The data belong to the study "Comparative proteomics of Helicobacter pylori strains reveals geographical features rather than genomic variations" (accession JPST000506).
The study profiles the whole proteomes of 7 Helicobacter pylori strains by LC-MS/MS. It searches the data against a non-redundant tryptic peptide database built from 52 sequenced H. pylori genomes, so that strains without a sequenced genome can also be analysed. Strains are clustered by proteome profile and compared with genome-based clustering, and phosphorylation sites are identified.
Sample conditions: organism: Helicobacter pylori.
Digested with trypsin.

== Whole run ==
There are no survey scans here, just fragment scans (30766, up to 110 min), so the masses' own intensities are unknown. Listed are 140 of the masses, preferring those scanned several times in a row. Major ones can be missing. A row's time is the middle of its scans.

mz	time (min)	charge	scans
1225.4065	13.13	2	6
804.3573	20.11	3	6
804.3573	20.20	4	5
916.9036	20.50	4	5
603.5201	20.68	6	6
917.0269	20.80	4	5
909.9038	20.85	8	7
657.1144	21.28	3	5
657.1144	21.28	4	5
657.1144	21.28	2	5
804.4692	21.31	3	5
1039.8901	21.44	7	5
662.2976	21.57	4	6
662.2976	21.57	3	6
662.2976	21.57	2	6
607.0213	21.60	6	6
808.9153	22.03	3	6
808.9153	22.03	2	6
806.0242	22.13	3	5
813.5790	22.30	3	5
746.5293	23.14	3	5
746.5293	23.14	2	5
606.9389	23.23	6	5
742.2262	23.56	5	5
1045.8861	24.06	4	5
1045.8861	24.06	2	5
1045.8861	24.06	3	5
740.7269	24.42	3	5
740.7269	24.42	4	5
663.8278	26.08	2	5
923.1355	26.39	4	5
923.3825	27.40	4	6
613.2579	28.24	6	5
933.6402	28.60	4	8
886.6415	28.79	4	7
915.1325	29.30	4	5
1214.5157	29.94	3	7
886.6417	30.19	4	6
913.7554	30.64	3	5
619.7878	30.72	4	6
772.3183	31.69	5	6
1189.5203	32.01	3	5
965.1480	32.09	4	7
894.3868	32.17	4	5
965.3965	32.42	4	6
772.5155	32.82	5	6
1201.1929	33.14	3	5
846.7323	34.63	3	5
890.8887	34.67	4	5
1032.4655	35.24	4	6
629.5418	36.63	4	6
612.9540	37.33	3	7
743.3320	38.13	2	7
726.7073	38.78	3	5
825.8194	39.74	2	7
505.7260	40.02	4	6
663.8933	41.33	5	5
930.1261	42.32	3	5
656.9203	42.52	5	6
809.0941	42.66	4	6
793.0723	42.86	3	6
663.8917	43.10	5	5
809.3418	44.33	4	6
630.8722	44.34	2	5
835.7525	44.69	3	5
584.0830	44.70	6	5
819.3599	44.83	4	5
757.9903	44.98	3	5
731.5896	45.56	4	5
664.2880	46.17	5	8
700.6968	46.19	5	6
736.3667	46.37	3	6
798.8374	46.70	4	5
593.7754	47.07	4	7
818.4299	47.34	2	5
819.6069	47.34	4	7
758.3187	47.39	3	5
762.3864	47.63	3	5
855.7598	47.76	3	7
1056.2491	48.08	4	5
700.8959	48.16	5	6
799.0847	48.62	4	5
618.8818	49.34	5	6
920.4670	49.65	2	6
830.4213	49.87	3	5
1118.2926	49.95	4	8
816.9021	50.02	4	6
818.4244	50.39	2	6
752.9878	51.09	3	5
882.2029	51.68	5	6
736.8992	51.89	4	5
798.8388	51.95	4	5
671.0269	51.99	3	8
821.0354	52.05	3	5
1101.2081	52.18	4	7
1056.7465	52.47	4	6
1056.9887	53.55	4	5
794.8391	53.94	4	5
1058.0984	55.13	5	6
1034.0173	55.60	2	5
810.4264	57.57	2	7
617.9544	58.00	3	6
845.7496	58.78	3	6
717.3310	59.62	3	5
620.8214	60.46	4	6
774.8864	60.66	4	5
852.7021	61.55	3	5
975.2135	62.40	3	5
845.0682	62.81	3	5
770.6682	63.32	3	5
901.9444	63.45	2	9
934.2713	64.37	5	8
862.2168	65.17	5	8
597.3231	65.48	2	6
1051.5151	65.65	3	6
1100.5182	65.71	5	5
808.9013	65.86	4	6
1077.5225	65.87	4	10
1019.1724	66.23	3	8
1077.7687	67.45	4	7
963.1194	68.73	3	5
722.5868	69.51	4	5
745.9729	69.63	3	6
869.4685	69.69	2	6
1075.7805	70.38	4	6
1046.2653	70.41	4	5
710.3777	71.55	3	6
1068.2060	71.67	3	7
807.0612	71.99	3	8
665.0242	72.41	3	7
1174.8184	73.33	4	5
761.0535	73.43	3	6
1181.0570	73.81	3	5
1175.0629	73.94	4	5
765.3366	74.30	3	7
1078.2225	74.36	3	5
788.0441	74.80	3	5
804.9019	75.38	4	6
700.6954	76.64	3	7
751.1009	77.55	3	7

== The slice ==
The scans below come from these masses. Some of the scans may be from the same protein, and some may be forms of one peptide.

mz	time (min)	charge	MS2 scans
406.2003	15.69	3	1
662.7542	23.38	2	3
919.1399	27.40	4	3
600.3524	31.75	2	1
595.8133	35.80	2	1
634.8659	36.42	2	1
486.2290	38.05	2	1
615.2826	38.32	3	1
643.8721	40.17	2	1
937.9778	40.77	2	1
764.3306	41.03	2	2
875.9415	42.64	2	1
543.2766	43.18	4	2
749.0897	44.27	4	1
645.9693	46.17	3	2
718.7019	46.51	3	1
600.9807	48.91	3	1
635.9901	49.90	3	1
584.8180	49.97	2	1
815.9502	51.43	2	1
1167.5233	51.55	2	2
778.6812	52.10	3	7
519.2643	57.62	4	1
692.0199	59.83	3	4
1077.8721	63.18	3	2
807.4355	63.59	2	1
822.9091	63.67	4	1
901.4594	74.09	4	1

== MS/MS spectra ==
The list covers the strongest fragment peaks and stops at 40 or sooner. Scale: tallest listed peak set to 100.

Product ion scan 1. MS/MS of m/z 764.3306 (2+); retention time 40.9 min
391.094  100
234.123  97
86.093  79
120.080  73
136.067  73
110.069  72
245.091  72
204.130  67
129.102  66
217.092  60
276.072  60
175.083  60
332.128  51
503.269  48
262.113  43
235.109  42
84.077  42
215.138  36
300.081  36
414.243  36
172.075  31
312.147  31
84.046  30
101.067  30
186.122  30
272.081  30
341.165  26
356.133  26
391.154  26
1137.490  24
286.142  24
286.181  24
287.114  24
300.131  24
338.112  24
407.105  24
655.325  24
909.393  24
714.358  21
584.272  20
Ranking:
  NFELDC(cam)DMAEVGK [90%]
Source protein: ATP synthase subunit alpha (atpA, P55987)
Assignments:
84.046 → imm. E-H2O
84.077 → imm. K-NH3
86.093 → imm. L/I
120.080 → imm. F
129.102 → y1-H2O
186.122 → y2-H2O
204.130 → y2
234.123 → a2
245.091 → b2-NH3
262.113 → b2
391.154 → b3
503.269 → y5
909.393 → y8
1137.490 → y10

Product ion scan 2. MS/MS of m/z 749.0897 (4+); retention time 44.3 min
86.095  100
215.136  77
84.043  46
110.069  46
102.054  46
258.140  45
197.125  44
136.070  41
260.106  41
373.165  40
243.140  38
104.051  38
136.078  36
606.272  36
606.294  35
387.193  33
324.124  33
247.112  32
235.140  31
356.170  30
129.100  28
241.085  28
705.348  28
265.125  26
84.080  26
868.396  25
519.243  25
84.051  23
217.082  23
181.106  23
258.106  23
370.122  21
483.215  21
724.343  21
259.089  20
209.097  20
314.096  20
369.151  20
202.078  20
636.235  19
Ranking:
  ELMQEEIVHADENSEEIEYVSNEEK [60%]
Source protein: a variant or close relative of Small ribosomal subunit protein uS2 (rpsB, P56009), if the peptide is right
Assignments:
84.043 → imm. E-H2O
84.080 → imm. K-NH3
86.095 → imm. L/I
102.054 → a1
104.051 → imm. M
110.069 → imm. H
129.100 → y1-H2O
136.078 → imm. Y
215.136 → a2
217.082 → int SE
241.085 → int EE-H2O
243.140 → b2
258.106 → int QE
258.140 → y2-H2O
259.089 → int EE
260.106 → int MQ
356.170 → b3-H2O
387.193 → y3-H2O
519.243 → y4
606.272 → y5
705.348 → y6
868.396 → y7

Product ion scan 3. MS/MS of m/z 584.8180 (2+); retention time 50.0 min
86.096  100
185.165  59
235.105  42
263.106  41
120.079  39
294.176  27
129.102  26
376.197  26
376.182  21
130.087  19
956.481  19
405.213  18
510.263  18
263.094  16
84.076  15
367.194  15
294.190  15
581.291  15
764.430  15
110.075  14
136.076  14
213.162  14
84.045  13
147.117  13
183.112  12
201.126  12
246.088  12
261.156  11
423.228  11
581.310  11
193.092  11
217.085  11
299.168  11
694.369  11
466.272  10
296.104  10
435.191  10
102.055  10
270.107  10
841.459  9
Ranking:
  VIDFLASEFK [99%]
Source protein: a variant or close relative of Chaperone protein DnaK (dnaK, Q9ZMW4)
Assignments:
84.045 → imm. E-H2O
86.096 → imm. L/I
102.055 → imm. E
120.079 → imm. F
129.102 → y1-H2O
130.087 → y1-NH3
147.117 → y1
185.165 → a2
213.162 → b2
217.085 → int SE
263.106 → int DF
294.176 → y2
405.213 → y3-H2O
423.228 → y3
435.191 → int ASEF
510.263 → y4
581.291 → y5
694.369 → y6
841.459 → y7
956.481 → y8

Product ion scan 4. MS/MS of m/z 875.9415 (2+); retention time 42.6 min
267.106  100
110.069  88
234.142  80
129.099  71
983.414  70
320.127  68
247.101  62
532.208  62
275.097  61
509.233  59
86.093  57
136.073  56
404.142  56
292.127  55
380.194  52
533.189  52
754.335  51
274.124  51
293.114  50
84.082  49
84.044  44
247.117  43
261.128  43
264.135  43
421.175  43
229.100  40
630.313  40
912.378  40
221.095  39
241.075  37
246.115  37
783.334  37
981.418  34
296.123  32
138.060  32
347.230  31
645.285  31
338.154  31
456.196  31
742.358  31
Ranking:
  QYEEIHEAYQILSK [90%]
Source protein: HopQ (hopQ, Q3KRX2)
Assignments:
84.044 → imm. E-H2O
84.082 → imm. K-NH3
110.069 → imm. H
129.099 → y1-H2O
136.073 → imm. Y
234.142 → y2
264.135 → a2
267.106 → int HE
274.124 → b2-H2O
275.097 → b2-NH3
292.127 → b2
293.114 → int YE
347.230 → y3
380.194 → int EIH
404.142 → b3-NH3
421.175 → b3
456.196 → b7-H2O^2
509.233 → int EEIH
532.208 → b4-H2O
533.189 → b4-NH3
645.285 → b5-H2O
783.334 → b6-NH3
912.378 → b7-NH3
983.414 → b8-NH3

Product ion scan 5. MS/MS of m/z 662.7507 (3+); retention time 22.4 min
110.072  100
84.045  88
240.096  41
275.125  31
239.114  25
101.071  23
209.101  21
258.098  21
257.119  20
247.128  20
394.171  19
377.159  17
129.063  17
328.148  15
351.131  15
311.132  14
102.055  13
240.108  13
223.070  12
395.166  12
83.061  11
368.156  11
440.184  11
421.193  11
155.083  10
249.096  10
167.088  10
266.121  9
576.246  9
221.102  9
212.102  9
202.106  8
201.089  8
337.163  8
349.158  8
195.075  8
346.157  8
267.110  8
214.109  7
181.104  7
Ranking: not identified

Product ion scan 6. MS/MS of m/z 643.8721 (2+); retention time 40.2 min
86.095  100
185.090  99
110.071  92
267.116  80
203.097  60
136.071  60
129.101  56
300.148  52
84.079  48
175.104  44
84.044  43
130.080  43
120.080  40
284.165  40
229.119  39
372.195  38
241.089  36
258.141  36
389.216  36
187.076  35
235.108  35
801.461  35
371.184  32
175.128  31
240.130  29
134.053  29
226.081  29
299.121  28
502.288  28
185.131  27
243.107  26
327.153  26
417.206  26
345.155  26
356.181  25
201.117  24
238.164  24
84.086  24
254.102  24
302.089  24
Ranking:
  TTVAIDAIINQK [90%]
Source protein: ATP synthase subunit alpha (atpA, P55987)
Assignments:
84.044 → imm. Q-NH3
84.079 → imm. K-NH3
86.095 → imm. L/I
129.101 → y1-H2O
175.104 → a2
185.090 → b2-H2O
203.097 → b2
258.141 → y2-NH3
284.165 → b3-H2O
372.195 → y3-NH3
389.216 → y3
502.288 → y4
801.461 → y7

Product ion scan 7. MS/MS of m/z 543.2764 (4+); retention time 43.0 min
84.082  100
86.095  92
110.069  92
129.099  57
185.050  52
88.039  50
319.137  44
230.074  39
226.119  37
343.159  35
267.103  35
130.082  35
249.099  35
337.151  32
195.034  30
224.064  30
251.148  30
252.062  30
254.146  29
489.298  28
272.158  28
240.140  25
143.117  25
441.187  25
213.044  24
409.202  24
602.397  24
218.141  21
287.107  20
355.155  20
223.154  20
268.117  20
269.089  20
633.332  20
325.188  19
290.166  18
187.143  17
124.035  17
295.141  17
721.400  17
Ranking:
  DNGIGM(ox)DKNDLIEHLGTIAK [90%]
Source protein: Chaperone protein HtpG (htpG, A0AAE7P6Z3)
Assignments:
84.082 → imm. K-NH3
86.095 → imm. L/I
88.039 → a1
110.069 → imm. H
129.099 → y1-H2O
130.082 → y1-NH3
213.044 → b2-NH3
218.141 → y2
230.074 → b2
254.146 → int LGT-H2O
269.089 → b3-H2O
272.158 → int LGT
287.107 → b3
290.166 → y8^3
343.159 → int NDL
489.298 → y5
602.397 → y6

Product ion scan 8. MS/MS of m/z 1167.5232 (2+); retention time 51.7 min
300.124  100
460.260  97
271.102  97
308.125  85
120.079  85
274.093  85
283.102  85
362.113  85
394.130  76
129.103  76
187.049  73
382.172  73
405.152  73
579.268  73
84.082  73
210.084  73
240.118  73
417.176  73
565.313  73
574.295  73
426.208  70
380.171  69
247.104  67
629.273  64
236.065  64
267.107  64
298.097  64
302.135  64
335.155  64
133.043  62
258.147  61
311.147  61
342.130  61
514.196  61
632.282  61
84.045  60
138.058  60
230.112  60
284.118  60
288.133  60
Ranking:
  NSC(cam)ATFGAEFSAASDMINNAQK [60%]
Source protein: a variant or close relative of HopQ (hopQ, Q3KRX2), if the peptide is right
Assignments:
84.045 → imm. E-H2O
84.082 → imm. K-NH3
120.079 → imm. F
129.103 → y1-H2O
133.043 → imm. C(cam)
258.147 → y2-NH3
362.113 → b3
460.260 → y4
574.295 → y5

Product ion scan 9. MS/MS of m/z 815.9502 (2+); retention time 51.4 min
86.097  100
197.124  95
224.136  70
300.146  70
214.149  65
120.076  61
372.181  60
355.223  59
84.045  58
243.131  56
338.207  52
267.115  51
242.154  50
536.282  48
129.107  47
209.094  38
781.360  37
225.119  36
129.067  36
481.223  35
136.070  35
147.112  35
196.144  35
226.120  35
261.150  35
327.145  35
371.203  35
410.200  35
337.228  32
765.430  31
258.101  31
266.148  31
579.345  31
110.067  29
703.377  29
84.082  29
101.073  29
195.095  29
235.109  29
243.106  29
Ranking:
  QLIELEGLQAFQNK [60%]
  QLLELEGLQAFQNK [30%]
I/L variants: identical fragment masses.
Source protein: a variant or close relative of Serine--tRNA ligase (serS, P56458)
Assignments (best match):
84.045 → imm. E-H2O
84.082 → imm. K-NH3
86.097 → imm. L/I
101.073 → a1
147.112 → y1
214.149 → a2
224.136 → b2-H2O
225.119 → b2-NH3
242.154 → b2
243.106 → int QN
243.131 → int IE
261.150 → y2
337.228 → b3-H2O
338.207 → b3-NH3
355.223 → b3
371.203 → y3-H2O
372.181 → y3-NH3
536.282 → y4
579.345 → b5-H2O
765.430 → b7-H2O

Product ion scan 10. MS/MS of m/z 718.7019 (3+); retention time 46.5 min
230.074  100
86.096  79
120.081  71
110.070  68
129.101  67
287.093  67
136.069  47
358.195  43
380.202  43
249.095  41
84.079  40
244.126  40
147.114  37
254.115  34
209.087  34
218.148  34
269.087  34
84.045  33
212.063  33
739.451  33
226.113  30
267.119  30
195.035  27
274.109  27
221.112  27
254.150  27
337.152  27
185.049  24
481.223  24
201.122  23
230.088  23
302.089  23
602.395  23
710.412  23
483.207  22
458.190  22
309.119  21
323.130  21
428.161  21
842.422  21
Ranking:
  DNGIGMDKNDLIEHLGTIAK [90%]
Source protein: Chaperone protein HtpG (htpG, A0AAE7P6Z3)
Assignments:
84.045 → imm. E-H2O
84.079 → imm. K-NH3
86.096 → imm. L/I
110.070 → imm. H
129.101 → y1-H2O
147.114 → y1
201.122 → y2-NH3
212.063 → b2-H2O
218.148 → y2
230.074 → b2
269.087 → b3-H2O
287.093 → b3
602.395 → y6
739.451 → y7

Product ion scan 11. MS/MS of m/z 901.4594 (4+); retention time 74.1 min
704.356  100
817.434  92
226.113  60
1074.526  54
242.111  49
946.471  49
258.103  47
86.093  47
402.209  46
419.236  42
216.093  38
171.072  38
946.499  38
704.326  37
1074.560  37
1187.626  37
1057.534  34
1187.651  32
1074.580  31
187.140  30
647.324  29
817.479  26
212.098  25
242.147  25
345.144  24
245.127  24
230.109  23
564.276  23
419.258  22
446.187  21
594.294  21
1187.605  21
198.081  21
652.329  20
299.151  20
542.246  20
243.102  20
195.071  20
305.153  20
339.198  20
Ranking:
  ASAADFNNQTPQLDQAQTLANTLIQELGNNPFR selected as M+2 [70%]
  ASAADFN(deam)NQTPQLDQAQTLANTLIQELGNNPFR selected as M+1 [5%]
  ASAADFNNQTPQLDQAQTLAN(deam)TLIQELGNNPFR selected as M+1 [5%]
Either deamidation, or the instrument picked a heavier isotope.
Source protein: a variant or close relative of HopQ (hopQ, Q3KRX2), if the peptide is right
Assignments (best match):
212.098 → b3-H2O
216.093 → int NT
226.113 → int PQ
230.109 → b3
242.147 → int QL
245.127 → int PF
258.103 → int QE
305.153 → y2-NH3
339.198 → int PQL
345.144 → int SAAD
402.209 → y3-NH3
419.236 → y3
594.294 → y10^2
647.324 → y5
704.356 → y6
817.434 → y7
946.471 → y8
1057.534 → y9-NH3
1074.526 → y9
1187.626 → y10

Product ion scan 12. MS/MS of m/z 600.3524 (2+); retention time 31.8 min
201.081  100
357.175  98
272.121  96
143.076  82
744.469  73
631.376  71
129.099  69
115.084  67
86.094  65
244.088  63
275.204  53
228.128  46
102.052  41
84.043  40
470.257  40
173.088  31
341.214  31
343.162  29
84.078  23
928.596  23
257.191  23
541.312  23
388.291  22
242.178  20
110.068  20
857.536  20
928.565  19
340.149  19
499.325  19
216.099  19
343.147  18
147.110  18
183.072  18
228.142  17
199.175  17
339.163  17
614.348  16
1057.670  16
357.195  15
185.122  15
Ranking:
  AAEAIINELKK [99%]
Source protein: Chaperonin GroEL (groEL, P42383)
Assignments:
84.043 → imm. E-H2O
84.078 → imm. K-NH3
86.094 → imm. L/I
102.052 → imm. E
115.084 → a2
129.099 → y1-H2O
143.076 → b2
147.110 → y1
216.099 → int NE-CO
228.128 → int IN
244.088 → int NE
257.191 → y2-H2O
272.121 → b3
275.204 → y2
339.163 → int INE-H2O
341.214 → int IIN
343.162 → b4
357.175 → int INE
388.291 → y3
470.257 → int IINE
499.325 → y4-H2O
614.348 → y5-NH3
631.376 → y5
744.469 → y6
857.536 → y7
928.596 → y8

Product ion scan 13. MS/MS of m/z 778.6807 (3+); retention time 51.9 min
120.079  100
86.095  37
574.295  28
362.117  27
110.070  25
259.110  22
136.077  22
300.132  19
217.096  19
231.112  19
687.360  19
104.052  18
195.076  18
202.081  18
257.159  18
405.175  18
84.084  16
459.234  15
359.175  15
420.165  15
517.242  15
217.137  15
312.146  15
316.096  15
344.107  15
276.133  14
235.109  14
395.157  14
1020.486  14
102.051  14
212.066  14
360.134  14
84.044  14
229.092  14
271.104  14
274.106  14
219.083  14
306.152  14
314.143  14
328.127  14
Ranking:
  NSC(cam)ATFGAEFSAASDMINNAQK [60%]
Source protein: a variant or close relative of HopQ (hopQ, Q3KRX2), if the peptide is right
Assignments:
84.044 → imm. E-H2O
84.084 → imm. K-NH3
86.095 → imm. L/I
104.052 → imm. M
120.079 → imm. F
202.081 → b2
257.159 → y2-H2O
274.106 → int ASD
276.133 → int FGA
300.132 → int NNA
314.143 → int NAQ
344.107 → b3-H2O
359.175 → int MIN
362.117 → b3
405.175 → int FGAE
574.295 → y5
687.360 → y6
1020.486 → y9

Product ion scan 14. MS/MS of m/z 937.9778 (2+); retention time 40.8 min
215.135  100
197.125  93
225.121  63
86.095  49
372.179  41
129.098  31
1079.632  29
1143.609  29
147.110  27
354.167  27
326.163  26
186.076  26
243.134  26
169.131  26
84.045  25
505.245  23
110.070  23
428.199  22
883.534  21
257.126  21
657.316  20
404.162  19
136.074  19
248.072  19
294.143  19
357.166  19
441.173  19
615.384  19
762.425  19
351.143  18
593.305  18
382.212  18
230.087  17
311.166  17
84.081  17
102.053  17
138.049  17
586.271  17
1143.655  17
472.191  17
Ranking:
  EIELSC(cam)PVANM(ox)GAQLVK [90%]
Source protein: Chaperonin GroEL (groEL, P42383)
Assignments:
84.045 → imm. E-H2O
84.081 → imm. K-NH3
86.095 → imm. L/I
102.053 → a1
147.110 → y1
215.135 → a2
225.121 → b2-H2O
243.134 → b2
257.126 → int GAQ
354.167 → b3-H2O
372.179 → b3
382.212 → int PVAN
404.162 → int M(ox)GAQ
428.199 → int C(cam)PVA
586.271 → int PVANM(ox)G
615.384 → y6
762.425 → y7
1079.632 → y11-CH4SO
1143.609 → y11

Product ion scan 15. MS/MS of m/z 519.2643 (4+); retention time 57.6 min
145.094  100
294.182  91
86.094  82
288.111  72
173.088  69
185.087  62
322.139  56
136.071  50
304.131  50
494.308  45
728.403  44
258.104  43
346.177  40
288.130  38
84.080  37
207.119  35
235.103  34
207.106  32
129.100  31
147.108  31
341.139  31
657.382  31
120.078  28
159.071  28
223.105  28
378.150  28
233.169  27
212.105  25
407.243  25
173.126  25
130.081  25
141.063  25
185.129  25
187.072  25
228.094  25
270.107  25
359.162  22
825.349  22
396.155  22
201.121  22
Ranking:
  TADAAGDGTTTATVLAYSIFK [90%]
Source protein: Chaperonin GroEL (groEL, P42383)
Assignments:
84.080 → imm. K-NH3
86.094 → imm. L/I
120.078 → imm. F
129.100 → y1-H2O
145.094 → a2
147.108 → y1
173.088 → b2
173.126 → int TV-CO
185.129 → int LA
187.072 → int AD
201.121 → int TV
270.107 → b3-H2O
288.111 → b3
294.182 → y2
304.131 → int AYS-H2O
322.139 → int AYS
341.139 → b4-H2O
359.162 → b4
494.308 → y4
657.382 → y5
728.403 → y6

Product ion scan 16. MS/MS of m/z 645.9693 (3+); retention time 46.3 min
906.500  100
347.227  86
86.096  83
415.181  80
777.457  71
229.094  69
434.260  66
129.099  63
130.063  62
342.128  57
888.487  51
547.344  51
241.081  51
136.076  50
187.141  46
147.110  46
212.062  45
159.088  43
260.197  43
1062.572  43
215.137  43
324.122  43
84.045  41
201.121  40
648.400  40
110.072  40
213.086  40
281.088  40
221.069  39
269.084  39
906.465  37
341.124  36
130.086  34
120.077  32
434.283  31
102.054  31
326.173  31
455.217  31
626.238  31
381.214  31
Ranking:
  NNWGNGC(cam)AGVEETLSSLK [99%]
Source protein: HopQ (hopQ, Q3KRX2)
Assignments:
84.045 → imm. E-H2O
86.096 → imm. L/I
102.054 → imm. E
129.099 → y1-H2O
130.086 → y1-NH3
147.110 → y1
187.141 → int TL-CO
201.121 → int LS
212.062 → b2-NH3
215.137 → int TL
229.094 → b2
260.197 → y2
347.227 → y3
415.181 → b3
434.260 → y4
547.344 → y5
626.238 → b6-NH3
648.400 → y6
777.457 → y7
888.487 → y8-H2O
906.465 → y8
1062.572 → y10

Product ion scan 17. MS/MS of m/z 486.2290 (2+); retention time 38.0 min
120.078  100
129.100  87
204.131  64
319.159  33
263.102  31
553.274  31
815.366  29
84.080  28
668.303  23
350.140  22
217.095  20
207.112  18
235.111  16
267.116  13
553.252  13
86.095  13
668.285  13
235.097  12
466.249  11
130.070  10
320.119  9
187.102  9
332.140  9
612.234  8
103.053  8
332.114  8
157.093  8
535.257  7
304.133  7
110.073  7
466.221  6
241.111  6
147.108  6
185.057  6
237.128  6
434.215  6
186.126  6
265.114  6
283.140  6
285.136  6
Ranking:
  GVFDSFDGK [99%]
Source protein: Polyisoprenoid-binding protein (HK440_07125, A0A0J8GYW4)
Assignments:
84.080 → imm. K-NH3
120.078 → imm. F
129.100 → a2
147.108 → y1
157.093 → b2
187.102 → y2-NH3
204.131 → y2
263.102 → int FD
319.159 → y3
320.119 → int FDG
466.221 → y4
535.257 → y5-H2O
553.252 → y5
668.285 → y6
815.366 → y7

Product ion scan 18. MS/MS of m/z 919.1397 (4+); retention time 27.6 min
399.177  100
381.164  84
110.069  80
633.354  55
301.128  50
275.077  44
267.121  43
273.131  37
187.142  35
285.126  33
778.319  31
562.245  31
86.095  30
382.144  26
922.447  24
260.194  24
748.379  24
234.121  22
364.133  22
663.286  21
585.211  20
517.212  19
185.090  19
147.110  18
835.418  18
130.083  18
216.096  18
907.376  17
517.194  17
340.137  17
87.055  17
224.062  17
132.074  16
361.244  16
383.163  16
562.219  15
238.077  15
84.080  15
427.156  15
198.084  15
Ranking:
  NFHYTDENGNGTTINC(cam)GGSTNSDGTHSSN(deam)GTNTLK [85%]
Source protein: HopQ (hopQ, Q3KRX2)
Assignments:
84.080 → imm. K-NH3
86.095 → imm. L/I
87.055 → a1
110.069 → imm. H
130.083 → y1-NH3
147.110 → y1
198.084 → int TN-H2O
216.096 → int TN
234.121 → a2
260.194 → y2
273.131 → int HY-CO
275.077 → int NC(cam)
301.128 → int HY
361.244 → y3
381.164 → b3-H2O
382.144 → b3-NH3
383.163 → int GTHS
399.177 → b3
427.156 → int HSSN(deam)
562.245 → b4
633.354 → y6
663.286 → b5
748.379 → y7
778.319 → b6
835.418 → y8
907.376 → b7
922.447 → y9

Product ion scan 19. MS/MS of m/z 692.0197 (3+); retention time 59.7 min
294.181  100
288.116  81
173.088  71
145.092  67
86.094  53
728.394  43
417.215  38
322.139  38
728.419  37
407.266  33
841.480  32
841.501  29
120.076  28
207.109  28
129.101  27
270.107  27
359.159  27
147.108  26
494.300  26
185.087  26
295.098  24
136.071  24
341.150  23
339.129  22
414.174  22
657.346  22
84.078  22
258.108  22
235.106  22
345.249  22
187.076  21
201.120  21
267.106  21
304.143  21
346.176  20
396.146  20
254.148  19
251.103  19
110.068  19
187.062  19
The same neutral mass as scan 15, in a different charge state, but 2 min later. Recurring here: that scan's b2, b3, b4, y1, y2, y4 and y6.
Ranking:
  TADAAGDGTTTATVLAYSIFK [99%]
Source protein: Chaperonin GroEL (groEL, P42383)
Assignments:
84.078 → imm. K-NH3
86.094 → imm. L/I
129.101 → y1-H2O
145.092 → a2
147.108 → y1
173.088 → b2
201.120 → int TV
207.109 → int AY-CO
235.106 → int AY
251.103 → int YS
258.108 → int ADA
270.107 → b3-H2O
288.116 → b3
294.181 → y2
322.139 → int AYS
341.150 → b4-H2O
359.159 → b4
407.266 → y3
494.300 → y4
657.346 → y5
728.394 → y6
841.480 → y7

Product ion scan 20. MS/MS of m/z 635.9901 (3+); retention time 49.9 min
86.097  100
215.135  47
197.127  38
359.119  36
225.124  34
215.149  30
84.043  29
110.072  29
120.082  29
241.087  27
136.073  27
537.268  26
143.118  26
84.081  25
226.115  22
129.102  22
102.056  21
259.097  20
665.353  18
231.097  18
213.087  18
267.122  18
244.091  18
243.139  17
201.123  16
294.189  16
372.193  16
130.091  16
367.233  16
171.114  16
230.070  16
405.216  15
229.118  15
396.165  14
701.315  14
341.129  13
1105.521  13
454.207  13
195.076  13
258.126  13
Ranking:
  ELGLEEINDEVKDQFK [90%]
Source protein: a variant or close relative of Chaperone protein HtpG (htpG, A0AAE7P6Z3)
Assignments:
84.043 → imm. E-H2O
84.081 → imm. K-NH3
86.097 → imm. L/I
102.056 → a1
120.082 → imm. F
129.102 → y1-H2O
130.091 → y1-NH3
215.135 → a2
225.124 → b2-H2O
243.139 → b2
294.189 → y2
359.119 → int NDE
372.193 → int KDQ
405.216 → y3-NH3
537.268 → y4
665.353 → y5
1105.521 → y9-NH3

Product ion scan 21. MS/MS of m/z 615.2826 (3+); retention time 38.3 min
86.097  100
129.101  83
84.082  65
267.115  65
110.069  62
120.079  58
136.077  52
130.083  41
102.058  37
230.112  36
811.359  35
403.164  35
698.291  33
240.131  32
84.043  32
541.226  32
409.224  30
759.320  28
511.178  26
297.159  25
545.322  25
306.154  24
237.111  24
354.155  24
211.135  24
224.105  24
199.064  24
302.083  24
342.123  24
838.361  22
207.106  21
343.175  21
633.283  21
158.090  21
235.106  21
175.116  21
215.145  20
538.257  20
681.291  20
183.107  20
Ranking:
  EKGEDDIVM(ox)IC(cam)EFSR [90%]
Source protein: Chemotaxis protein CheV1 (cheV1, O24864)
Assignments:
84.043 → imm. E-H2O
84.082 → imm. K-NH3
86.097 → imm. L/I
102.058 → a1
120.079 → imm. F
158.090 → b3^2
175.116 → y1
240.131 → b2-H2O
297.159 → b3-H2O
403.164 → int IC(cam)E
409.224 → y3
538.257 → y4
541.226 → b5-H2O
681.291 → y5-NH3
698.291 → y5
811.359 → y6

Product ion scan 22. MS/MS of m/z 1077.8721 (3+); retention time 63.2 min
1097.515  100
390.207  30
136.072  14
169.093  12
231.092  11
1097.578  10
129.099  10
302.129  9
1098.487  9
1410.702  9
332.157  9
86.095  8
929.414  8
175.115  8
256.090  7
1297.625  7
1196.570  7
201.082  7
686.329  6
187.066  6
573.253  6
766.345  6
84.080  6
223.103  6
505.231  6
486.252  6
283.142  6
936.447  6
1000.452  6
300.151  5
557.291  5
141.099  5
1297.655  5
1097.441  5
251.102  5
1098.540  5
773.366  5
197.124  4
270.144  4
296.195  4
Ranking:
  LKEDAESYLGESVTEAVITVPAYFNDSQR [99%]
Source protein: Chaperone protein DnaK (dnaK, Q9ZMW4)
Assignments:
84.080 → imm. K-NH3
86.095 → imm. L/I
175.115 → y1
223.103 → int SY-CO
251.102 → int SY
270.144 → b5-H2O^2
300.151 → int LGE
302.129 → int TEA
332.157 → int PAY
390.207 → y3
486.252 → b4
505.231 → y4
557.291 → b5
686.329 → b6
766.345 → y6
773.366 → b7
929.414 → y7
936.447 → b8
1000.452 → y8
1097.515 → y9
1196.570 → y10
1297.625 → y11
1410.702 → y12

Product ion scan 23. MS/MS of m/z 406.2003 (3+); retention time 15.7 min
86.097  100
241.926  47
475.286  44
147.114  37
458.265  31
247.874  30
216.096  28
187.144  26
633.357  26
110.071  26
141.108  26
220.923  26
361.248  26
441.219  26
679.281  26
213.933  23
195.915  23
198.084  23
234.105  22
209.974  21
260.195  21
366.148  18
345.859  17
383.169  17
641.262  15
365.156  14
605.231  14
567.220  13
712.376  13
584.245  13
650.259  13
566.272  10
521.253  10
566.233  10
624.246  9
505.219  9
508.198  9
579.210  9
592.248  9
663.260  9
Against scan 18, this peptide measures about 2456.95 Da lighter. Shared peaks include that scan's y1, y2, y3 and y6.
Ranking:
  GTHSSNGTNTLK [99%]
Source protein: HopQ (hopQ, Q3KRX2)
Assignments:
86.097 → imm. L/I
110.071 → imm. H
147.114 → y1
198.084 → int TN-H2O
216.096 → int TN
260.195 → y2
361.248 → y3
365.156 → b4-H2O
383.169 → b4
458.265 → y4-NH3
475.286 → y4
521.253 → y10-NH3^2
566.233 → b6-H2O
567.220 → b6-NH3
584.245 → b6
624.246 → b7-NH3
633.357 → y6
641.262 → b7

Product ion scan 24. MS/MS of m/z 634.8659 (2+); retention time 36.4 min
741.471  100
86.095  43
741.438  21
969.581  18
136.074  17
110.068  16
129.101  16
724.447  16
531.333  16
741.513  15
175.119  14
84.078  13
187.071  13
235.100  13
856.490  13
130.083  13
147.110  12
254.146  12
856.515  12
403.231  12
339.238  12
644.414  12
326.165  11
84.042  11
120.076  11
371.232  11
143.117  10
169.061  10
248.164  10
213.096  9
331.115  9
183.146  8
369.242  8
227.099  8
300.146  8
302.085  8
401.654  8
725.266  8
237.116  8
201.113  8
Ranking:
  EGIIDPLKVER [99%]
Source protein: Chaperonin GroEL (groEL, P42383)
Assignments:
84.042 → imm. E-H2O
84.078 → imm. K-NH3
86.095 → imm. L/I
169.061 → b2-H2O
175.119 → y1
187.071 → b2
300.146 → b3
339.238 → int PLK
371.232 → y6^2
403.231 → y3
531.333 → y4
644.414 → y5
724.447 → y6-NH3
741.471 → y6
856.490 → y7
969.581 → y8

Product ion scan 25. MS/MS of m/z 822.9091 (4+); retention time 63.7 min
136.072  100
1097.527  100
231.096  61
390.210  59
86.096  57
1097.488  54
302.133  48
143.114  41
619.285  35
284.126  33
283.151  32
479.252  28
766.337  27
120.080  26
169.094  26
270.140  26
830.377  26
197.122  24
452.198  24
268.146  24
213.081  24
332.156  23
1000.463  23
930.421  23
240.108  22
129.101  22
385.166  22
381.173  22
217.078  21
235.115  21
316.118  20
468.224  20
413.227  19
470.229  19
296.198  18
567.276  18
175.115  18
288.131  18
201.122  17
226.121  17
Ranking:
  (cam)-LKEDAESYLGESVTEAVITVPAYFNDSQR [30%]
Source protein: Chaperone protein DnaK (dnaK, Q9ZMW4), if the peptide is right
Assignments:
86.096 → imm. L/I
120.080 → imm. F
136.072 → imm. Y
143.114 → a1
175.115 → y1
284.126 → int TEA-H2O
302.133 → int TEA
332.156 → int PAY
390.210 → y3
619.285 → y5
766.337 → y6
830.377 → b7
1000.463 → y8
1097.488 → y9

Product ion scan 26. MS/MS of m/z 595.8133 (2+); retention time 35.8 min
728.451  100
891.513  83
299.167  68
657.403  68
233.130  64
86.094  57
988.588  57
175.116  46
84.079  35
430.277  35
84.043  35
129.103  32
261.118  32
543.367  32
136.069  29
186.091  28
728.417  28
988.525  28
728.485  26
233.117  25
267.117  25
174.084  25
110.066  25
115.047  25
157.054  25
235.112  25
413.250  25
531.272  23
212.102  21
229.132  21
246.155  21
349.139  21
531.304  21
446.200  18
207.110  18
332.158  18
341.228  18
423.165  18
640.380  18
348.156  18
Ranking:
  DSPYANLIAAR [99%]
Source protein: Lipoprotein (EC547_01395, A0AB37V165)
Assignments:
86.094 → imm. L/I
175.116 → y1
186.091 → int AN
207.110 → int YA-CO
229.132 → y2-NH3
235.112 → int YA
246.155 → y2
299.167 → int ANL
332.158 → int PYA
348.156 → int SPY
413.250 → y4-NH3
430.277 → y4
446.200 → int PYAN
543.367 → y5
640.380 → y6-NH3
657.403 → y6
728.451 → y7
891.513 → y8
988.588 → y9

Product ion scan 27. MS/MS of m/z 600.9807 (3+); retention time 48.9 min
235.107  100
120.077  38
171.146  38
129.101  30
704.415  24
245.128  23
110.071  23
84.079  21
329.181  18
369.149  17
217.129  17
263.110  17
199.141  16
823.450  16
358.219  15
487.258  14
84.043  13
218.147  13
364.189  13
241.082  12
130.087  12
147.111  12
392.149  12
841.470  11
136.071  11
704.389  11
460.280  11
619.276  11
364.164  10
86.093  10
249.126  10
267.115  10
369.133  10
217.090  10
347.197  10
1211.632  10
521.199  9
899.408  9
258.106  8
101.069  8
Ranking:
  VVDFEEQLHPFLEAK [99%]
Source protein: ATP synthase subunit alpha (atpA, P55987)
Assignments:
84.043 → imm. E-H2O
84.079 → imm. K-NH3
86.093 → imm. L/I
101.069 → imm. Q
110.071 → imm. H
120.077 → imm. F
129.101 → y1-H2O
130.087 → y1-NH3
147.111 → y1
171.146 → a2
199.141 → b2
218.147 → y2
329.181 → y3-H2O
347.197 → y3
460.280 → y4
704.389 → y6
823.450 → y7-H2O
841.470 → y7
1211.632 → y10

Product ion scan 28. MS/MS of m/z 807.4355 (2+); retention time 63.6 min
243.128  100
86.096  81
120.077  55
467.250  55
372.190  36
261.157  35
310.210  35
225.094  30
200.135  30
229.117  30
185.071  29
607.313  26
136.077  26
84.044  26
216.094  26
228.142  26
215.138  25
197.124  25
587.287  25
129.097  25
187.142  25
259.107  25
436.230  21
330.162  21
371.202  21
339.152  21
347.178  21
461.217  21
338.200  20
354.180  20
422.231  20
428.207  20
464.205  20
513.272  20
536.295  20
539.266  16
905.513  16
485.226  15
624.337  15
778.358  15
Ranking:
  (pyro)-QLIELEGLQAFQNK [60%]
  (pyro)-QLLELEGLQAFQNK [30%]
I/L variants: identical fragment masses.
Source protein: a variant or close relative of Serine--tRNA ligase (serS, P56458)
Assignments (best match):
84.044 → a1
86.096 → imm. L/I
197.124 → a2
261.157 → y2
310.210 → a3
338.200 → b3
347.178 → int QAF
371.202 → y3-H2O
372.190 → y3-NH3
461.217 → int AFQN
467.250 → b4
536.295 → y4
607.313 → y5
905.513 → y8

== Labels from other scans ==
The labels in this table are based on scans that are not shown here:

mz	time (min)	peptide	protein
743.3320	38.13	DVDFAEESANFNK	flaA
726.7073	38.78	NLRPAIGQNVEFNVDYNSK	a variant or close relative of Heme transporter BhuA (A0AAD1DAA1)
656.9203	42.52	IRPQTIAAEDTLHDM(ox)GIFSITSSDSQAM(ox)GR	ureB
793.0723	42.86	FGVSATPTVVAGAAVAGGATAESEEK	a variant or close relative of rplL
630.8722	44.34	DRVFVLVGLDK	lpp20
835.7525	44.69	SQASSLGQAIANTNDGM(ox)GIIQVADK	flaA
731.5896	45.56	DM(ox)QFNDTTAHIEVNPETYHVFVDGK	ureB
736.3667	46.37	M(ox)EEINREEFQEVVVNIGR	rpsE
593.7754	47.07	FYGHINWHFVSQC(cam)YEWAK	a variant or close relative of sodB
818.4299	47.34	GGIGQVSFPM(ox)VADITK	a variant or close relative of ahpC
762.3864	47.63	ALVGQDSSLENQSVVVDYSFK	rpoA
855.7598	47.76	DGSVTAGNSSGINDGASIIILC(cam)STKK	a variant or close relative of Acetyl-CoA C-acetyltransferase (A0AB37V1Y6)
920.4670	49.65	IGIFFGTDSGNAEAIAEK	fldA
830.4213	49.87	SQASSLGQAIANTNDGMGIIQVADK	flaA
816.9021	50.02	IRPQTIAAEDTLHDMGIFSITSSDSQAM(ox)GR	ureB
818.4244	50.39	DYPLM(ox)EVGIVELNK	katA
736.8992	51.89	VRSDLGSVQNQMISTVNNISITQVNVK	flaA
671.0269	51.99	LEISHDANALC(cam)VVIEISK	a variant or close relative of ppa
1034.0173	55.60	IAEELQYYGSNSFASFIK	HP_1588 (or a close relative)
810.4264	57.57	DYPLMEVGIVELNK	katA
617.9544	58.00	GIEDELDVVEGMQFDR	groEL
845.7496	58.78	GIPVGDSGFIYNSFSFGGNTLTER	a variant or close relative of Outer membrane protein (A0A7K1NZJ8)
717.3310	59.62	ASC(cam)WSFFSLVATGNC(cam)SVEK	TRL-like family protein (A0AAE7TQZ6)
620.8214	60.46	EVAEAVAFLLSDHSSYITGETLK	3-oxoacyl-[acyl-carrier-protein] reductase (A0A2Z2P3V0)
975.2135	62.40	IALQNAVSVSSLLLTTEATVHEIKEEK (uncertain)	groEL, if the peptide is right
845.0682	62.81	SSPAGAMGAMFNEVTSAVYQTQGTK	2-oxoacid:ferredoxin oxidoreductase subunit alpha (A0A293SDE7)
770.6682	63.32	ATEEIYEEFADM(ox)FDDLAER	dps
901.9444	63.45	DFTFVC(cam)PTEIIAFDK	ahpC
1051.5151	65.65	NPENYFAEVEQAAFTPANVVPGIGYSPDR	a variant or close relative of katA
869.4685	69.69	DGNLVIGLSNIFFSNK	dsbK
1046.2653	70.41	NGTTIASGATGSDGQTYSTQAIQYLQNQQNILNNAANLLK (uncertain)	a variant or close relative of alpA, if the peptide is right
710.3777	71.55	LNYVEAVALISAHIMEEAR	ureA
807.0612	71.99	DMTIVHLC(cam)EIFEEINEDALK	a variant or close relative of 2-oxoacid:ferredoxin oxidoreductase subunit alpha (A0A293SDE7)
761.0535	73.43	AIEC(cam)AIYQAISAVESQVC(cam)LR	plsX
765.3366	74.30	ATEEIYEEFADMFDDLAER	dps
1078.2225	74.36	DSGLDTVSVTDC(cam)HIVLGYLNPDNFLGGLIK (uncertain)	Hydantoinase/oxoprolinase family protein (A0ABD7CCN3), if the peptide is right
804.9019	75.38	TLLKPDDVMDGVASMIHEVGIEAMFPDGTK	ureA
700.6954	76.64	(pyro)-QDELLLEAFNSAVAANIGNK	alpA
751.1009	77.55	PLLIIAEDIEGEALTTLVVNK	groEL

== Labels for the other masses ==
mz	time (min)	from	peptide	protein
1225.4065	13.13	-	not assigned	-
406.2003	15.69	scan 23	GTHSSNGTNTLK	hopQ
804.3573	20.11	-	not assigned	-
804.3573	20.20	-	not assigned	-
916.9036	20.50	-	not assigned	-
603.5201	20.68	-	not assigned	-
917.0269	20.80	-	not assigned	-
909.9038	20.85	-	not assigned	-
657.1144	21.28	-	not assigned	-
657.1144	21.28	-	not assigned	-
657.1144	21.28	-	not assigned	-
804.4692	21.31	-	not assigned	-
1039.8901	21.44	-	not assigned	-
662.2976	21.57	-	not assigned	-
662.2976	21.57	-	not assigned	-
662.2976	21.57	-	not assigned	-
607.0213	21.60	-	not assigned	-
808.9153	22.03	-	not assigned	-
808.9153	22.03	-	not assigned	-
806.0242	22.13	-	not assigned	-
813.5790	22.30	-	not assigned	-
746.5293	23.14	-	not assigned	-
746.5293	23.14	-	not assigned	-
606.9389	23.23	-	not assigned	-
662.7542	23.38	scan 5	not assigned	-
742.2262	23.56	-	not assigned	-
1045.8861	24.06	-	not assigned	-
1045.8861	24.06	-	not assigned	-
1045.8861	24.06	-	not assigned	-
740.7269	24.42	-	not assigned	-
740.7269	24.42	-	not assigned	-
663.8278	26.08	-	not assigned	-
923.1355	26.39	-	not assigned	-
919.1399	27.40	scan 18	NFHYTDENGNGTTINC(cam)GGSTNSDGTHSSN(deam)GTNTLK	hopQ
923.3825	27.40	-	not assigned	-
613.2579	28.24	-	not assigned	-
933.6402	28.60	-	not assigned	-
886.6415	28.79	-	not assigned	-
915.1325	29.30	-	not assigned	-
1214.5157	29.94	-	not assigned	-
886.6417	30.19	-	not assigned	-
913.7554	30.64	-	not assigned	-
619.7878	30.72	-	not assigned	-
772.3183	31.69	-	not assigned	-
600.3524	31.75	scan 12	AAEAIINELKK	groEL
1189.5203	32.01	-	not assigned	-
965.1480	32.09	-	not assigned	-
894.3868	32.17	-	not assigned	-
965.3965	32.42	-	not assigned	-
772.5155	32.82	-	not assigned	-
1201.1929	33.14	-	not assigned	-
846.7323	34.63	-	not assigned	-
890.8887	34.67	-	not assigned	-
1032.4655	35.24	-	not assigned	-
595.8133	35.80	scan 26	DSPYANLIAAR	Lipoprotein (A0AB37V165)
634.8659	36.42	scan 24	EGIIDPLKVER	groEL
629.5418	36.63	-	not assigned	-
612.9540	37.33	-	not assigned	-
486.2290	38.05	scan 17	GVFDSFDGK	Polyisoprenoid-binding protein (A0A0J8GYW4)
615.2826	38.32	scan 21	EKGEDDIVM(ox)IC(cam)EFSR	cheV1
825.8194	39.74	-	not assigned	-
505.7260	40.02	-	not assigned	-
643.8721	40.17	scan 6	TTVAIDAIINQK	atpA
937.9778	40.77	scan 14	EIELSC(cam)PVANM(ox)GAQLVK	groEL
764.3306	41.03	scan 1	NFELDC(cam)DMAEVGK	atpA
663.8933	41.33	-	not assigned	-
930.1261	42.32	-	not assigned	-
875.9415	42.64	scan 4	QYEEIHEAYQILSK	hopQ
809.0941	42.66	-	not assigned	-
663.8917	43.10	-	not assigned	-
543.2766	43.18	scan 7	DNGIGM(ox)DKNDLIEHLGTIAK	htpG
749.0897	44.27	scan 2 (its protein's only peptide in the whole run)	ELMQEEIVHADENSEEIEYVSNEEK (uncertain)	a variant or close relative of rpsB, if the peptide is right (rests on one peptide)
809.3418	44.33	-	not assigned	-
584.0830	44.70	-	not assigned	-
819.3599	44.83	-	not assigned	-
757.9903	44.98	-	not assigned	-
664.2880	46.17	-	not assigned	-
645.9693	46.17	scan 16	NNWGNGC(cam)AGVEETLSSLK	hopQ
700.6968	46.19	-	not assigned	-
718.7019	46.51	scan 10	DNGIGMDKNDLIEHLGTIAK	htpG
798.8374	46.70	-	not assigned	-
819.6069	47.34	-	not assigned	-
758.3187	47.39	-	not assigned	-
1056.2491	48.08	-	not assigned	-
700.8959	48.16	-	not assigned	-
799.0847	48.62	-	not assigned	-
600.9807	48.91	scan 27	VVDFEEQLHPFLEAK	atpA
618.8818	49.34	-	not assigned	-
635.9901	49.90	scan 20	ELGLEEINDEVKDQFK	a variant or close relative of htpG
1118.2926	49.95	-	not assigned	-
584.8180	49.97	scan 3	VIDFLASEFK	a variant or close relative of dnaK
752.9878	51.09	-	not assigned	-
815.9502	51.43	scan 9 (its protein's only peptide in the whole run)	QLIELEGLQAFQNK (I or L uncertain)	a variant or close relative of serS (rests on one peptide)
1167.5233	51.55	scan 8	NSC(cam)ATFGAEFSAASDMINNAQK (uncertain)	a variant or close relative of hopQ, if the peptide is right
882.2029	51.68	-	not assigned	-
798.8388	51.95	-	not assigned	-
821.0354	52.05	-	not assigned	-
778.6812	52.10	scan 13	NSC(cam)ATFGAEFSAASDMINNAQK (uncertain)	a variant or close relative of hopQ, if the peptide is right
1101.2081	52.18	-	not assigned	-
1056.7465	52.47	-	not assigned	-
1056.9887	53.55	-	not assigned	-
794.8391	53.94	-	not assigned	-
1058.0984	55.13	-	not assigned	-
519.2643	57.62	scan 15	TADAAGDGTTTATVLAYSIFK	groEL
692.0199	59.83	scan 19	TADAAGDGTTTATVLAYSIFK	groEL
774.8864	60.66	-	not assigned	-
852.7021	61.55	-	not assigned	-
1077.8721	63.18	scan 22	LKEDAESYLGESVTEAVITVPAYFNDSQR	dnaK
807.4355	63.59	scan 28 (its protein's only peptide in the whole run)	(pyro)-QLIELEGLQAFQNK (I or L uncertain)	a variant or close relative of serS (rests on one peptide)
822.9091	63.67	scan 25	(cam)-LKEDAESYLGESVTEAVITVPAYFNDSQR (only a guess)	dnaK, if the peptide is right
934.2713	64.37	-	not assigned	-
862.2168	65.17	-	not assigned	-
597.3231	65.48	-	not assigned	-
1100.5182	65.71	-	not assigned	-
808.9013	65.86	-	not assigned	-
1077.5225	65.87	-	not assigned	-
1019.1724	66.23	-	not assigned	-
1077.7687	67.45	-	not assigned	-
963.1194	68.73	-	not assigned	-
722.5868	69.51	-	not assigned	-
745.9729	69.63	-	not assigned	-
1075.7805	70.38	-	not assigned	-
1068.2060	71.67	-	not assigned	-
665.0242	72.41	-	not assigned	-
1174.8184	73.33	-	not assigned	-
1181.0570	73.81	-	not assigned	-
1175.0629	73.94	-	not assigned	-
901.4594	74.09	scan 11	ASAADFNNQTPQLDQAQTLANTLIQELGNNPFR selected as M+2 (uncertain)	a variant or close relative of hopQ, if the peptide is right
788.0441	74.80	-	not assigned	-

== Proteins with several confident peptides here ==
- Scans 1, 6 and 27: 3 peptides of ATP synthase subunit alpha (atpA, P55987). These scans cover residues 19-31, 177-188 and 454-468 of its 503 residues.
- Scans 3 and 22: 2 peptides of Chaperone protein DnaK (dnaK, Q9ZMW4) or of its close relatives. Scan 25 may belong here too.
- Scans 4, 16, 18 and 23: 4 peptides of HopQ (hopQ, Q3KRX2). These scans cover residues 137-171, 182-195 and 398-415 of its 640 residues. Scans 8, 11 and 13 may belong here too.
- Scans 7, 10 and 20: 2 peptides of Chaperone protein HtpG (htpG, A0AAE7P6Z3) or of its close relatives.
- Scans 12, 14, 15, 19 and 24: 4 peptides of Chaperonin GroEL (groEL, P42383). These scans cover residues 58-74, 80-100, 122-132 and 488-498 of its 546 residues.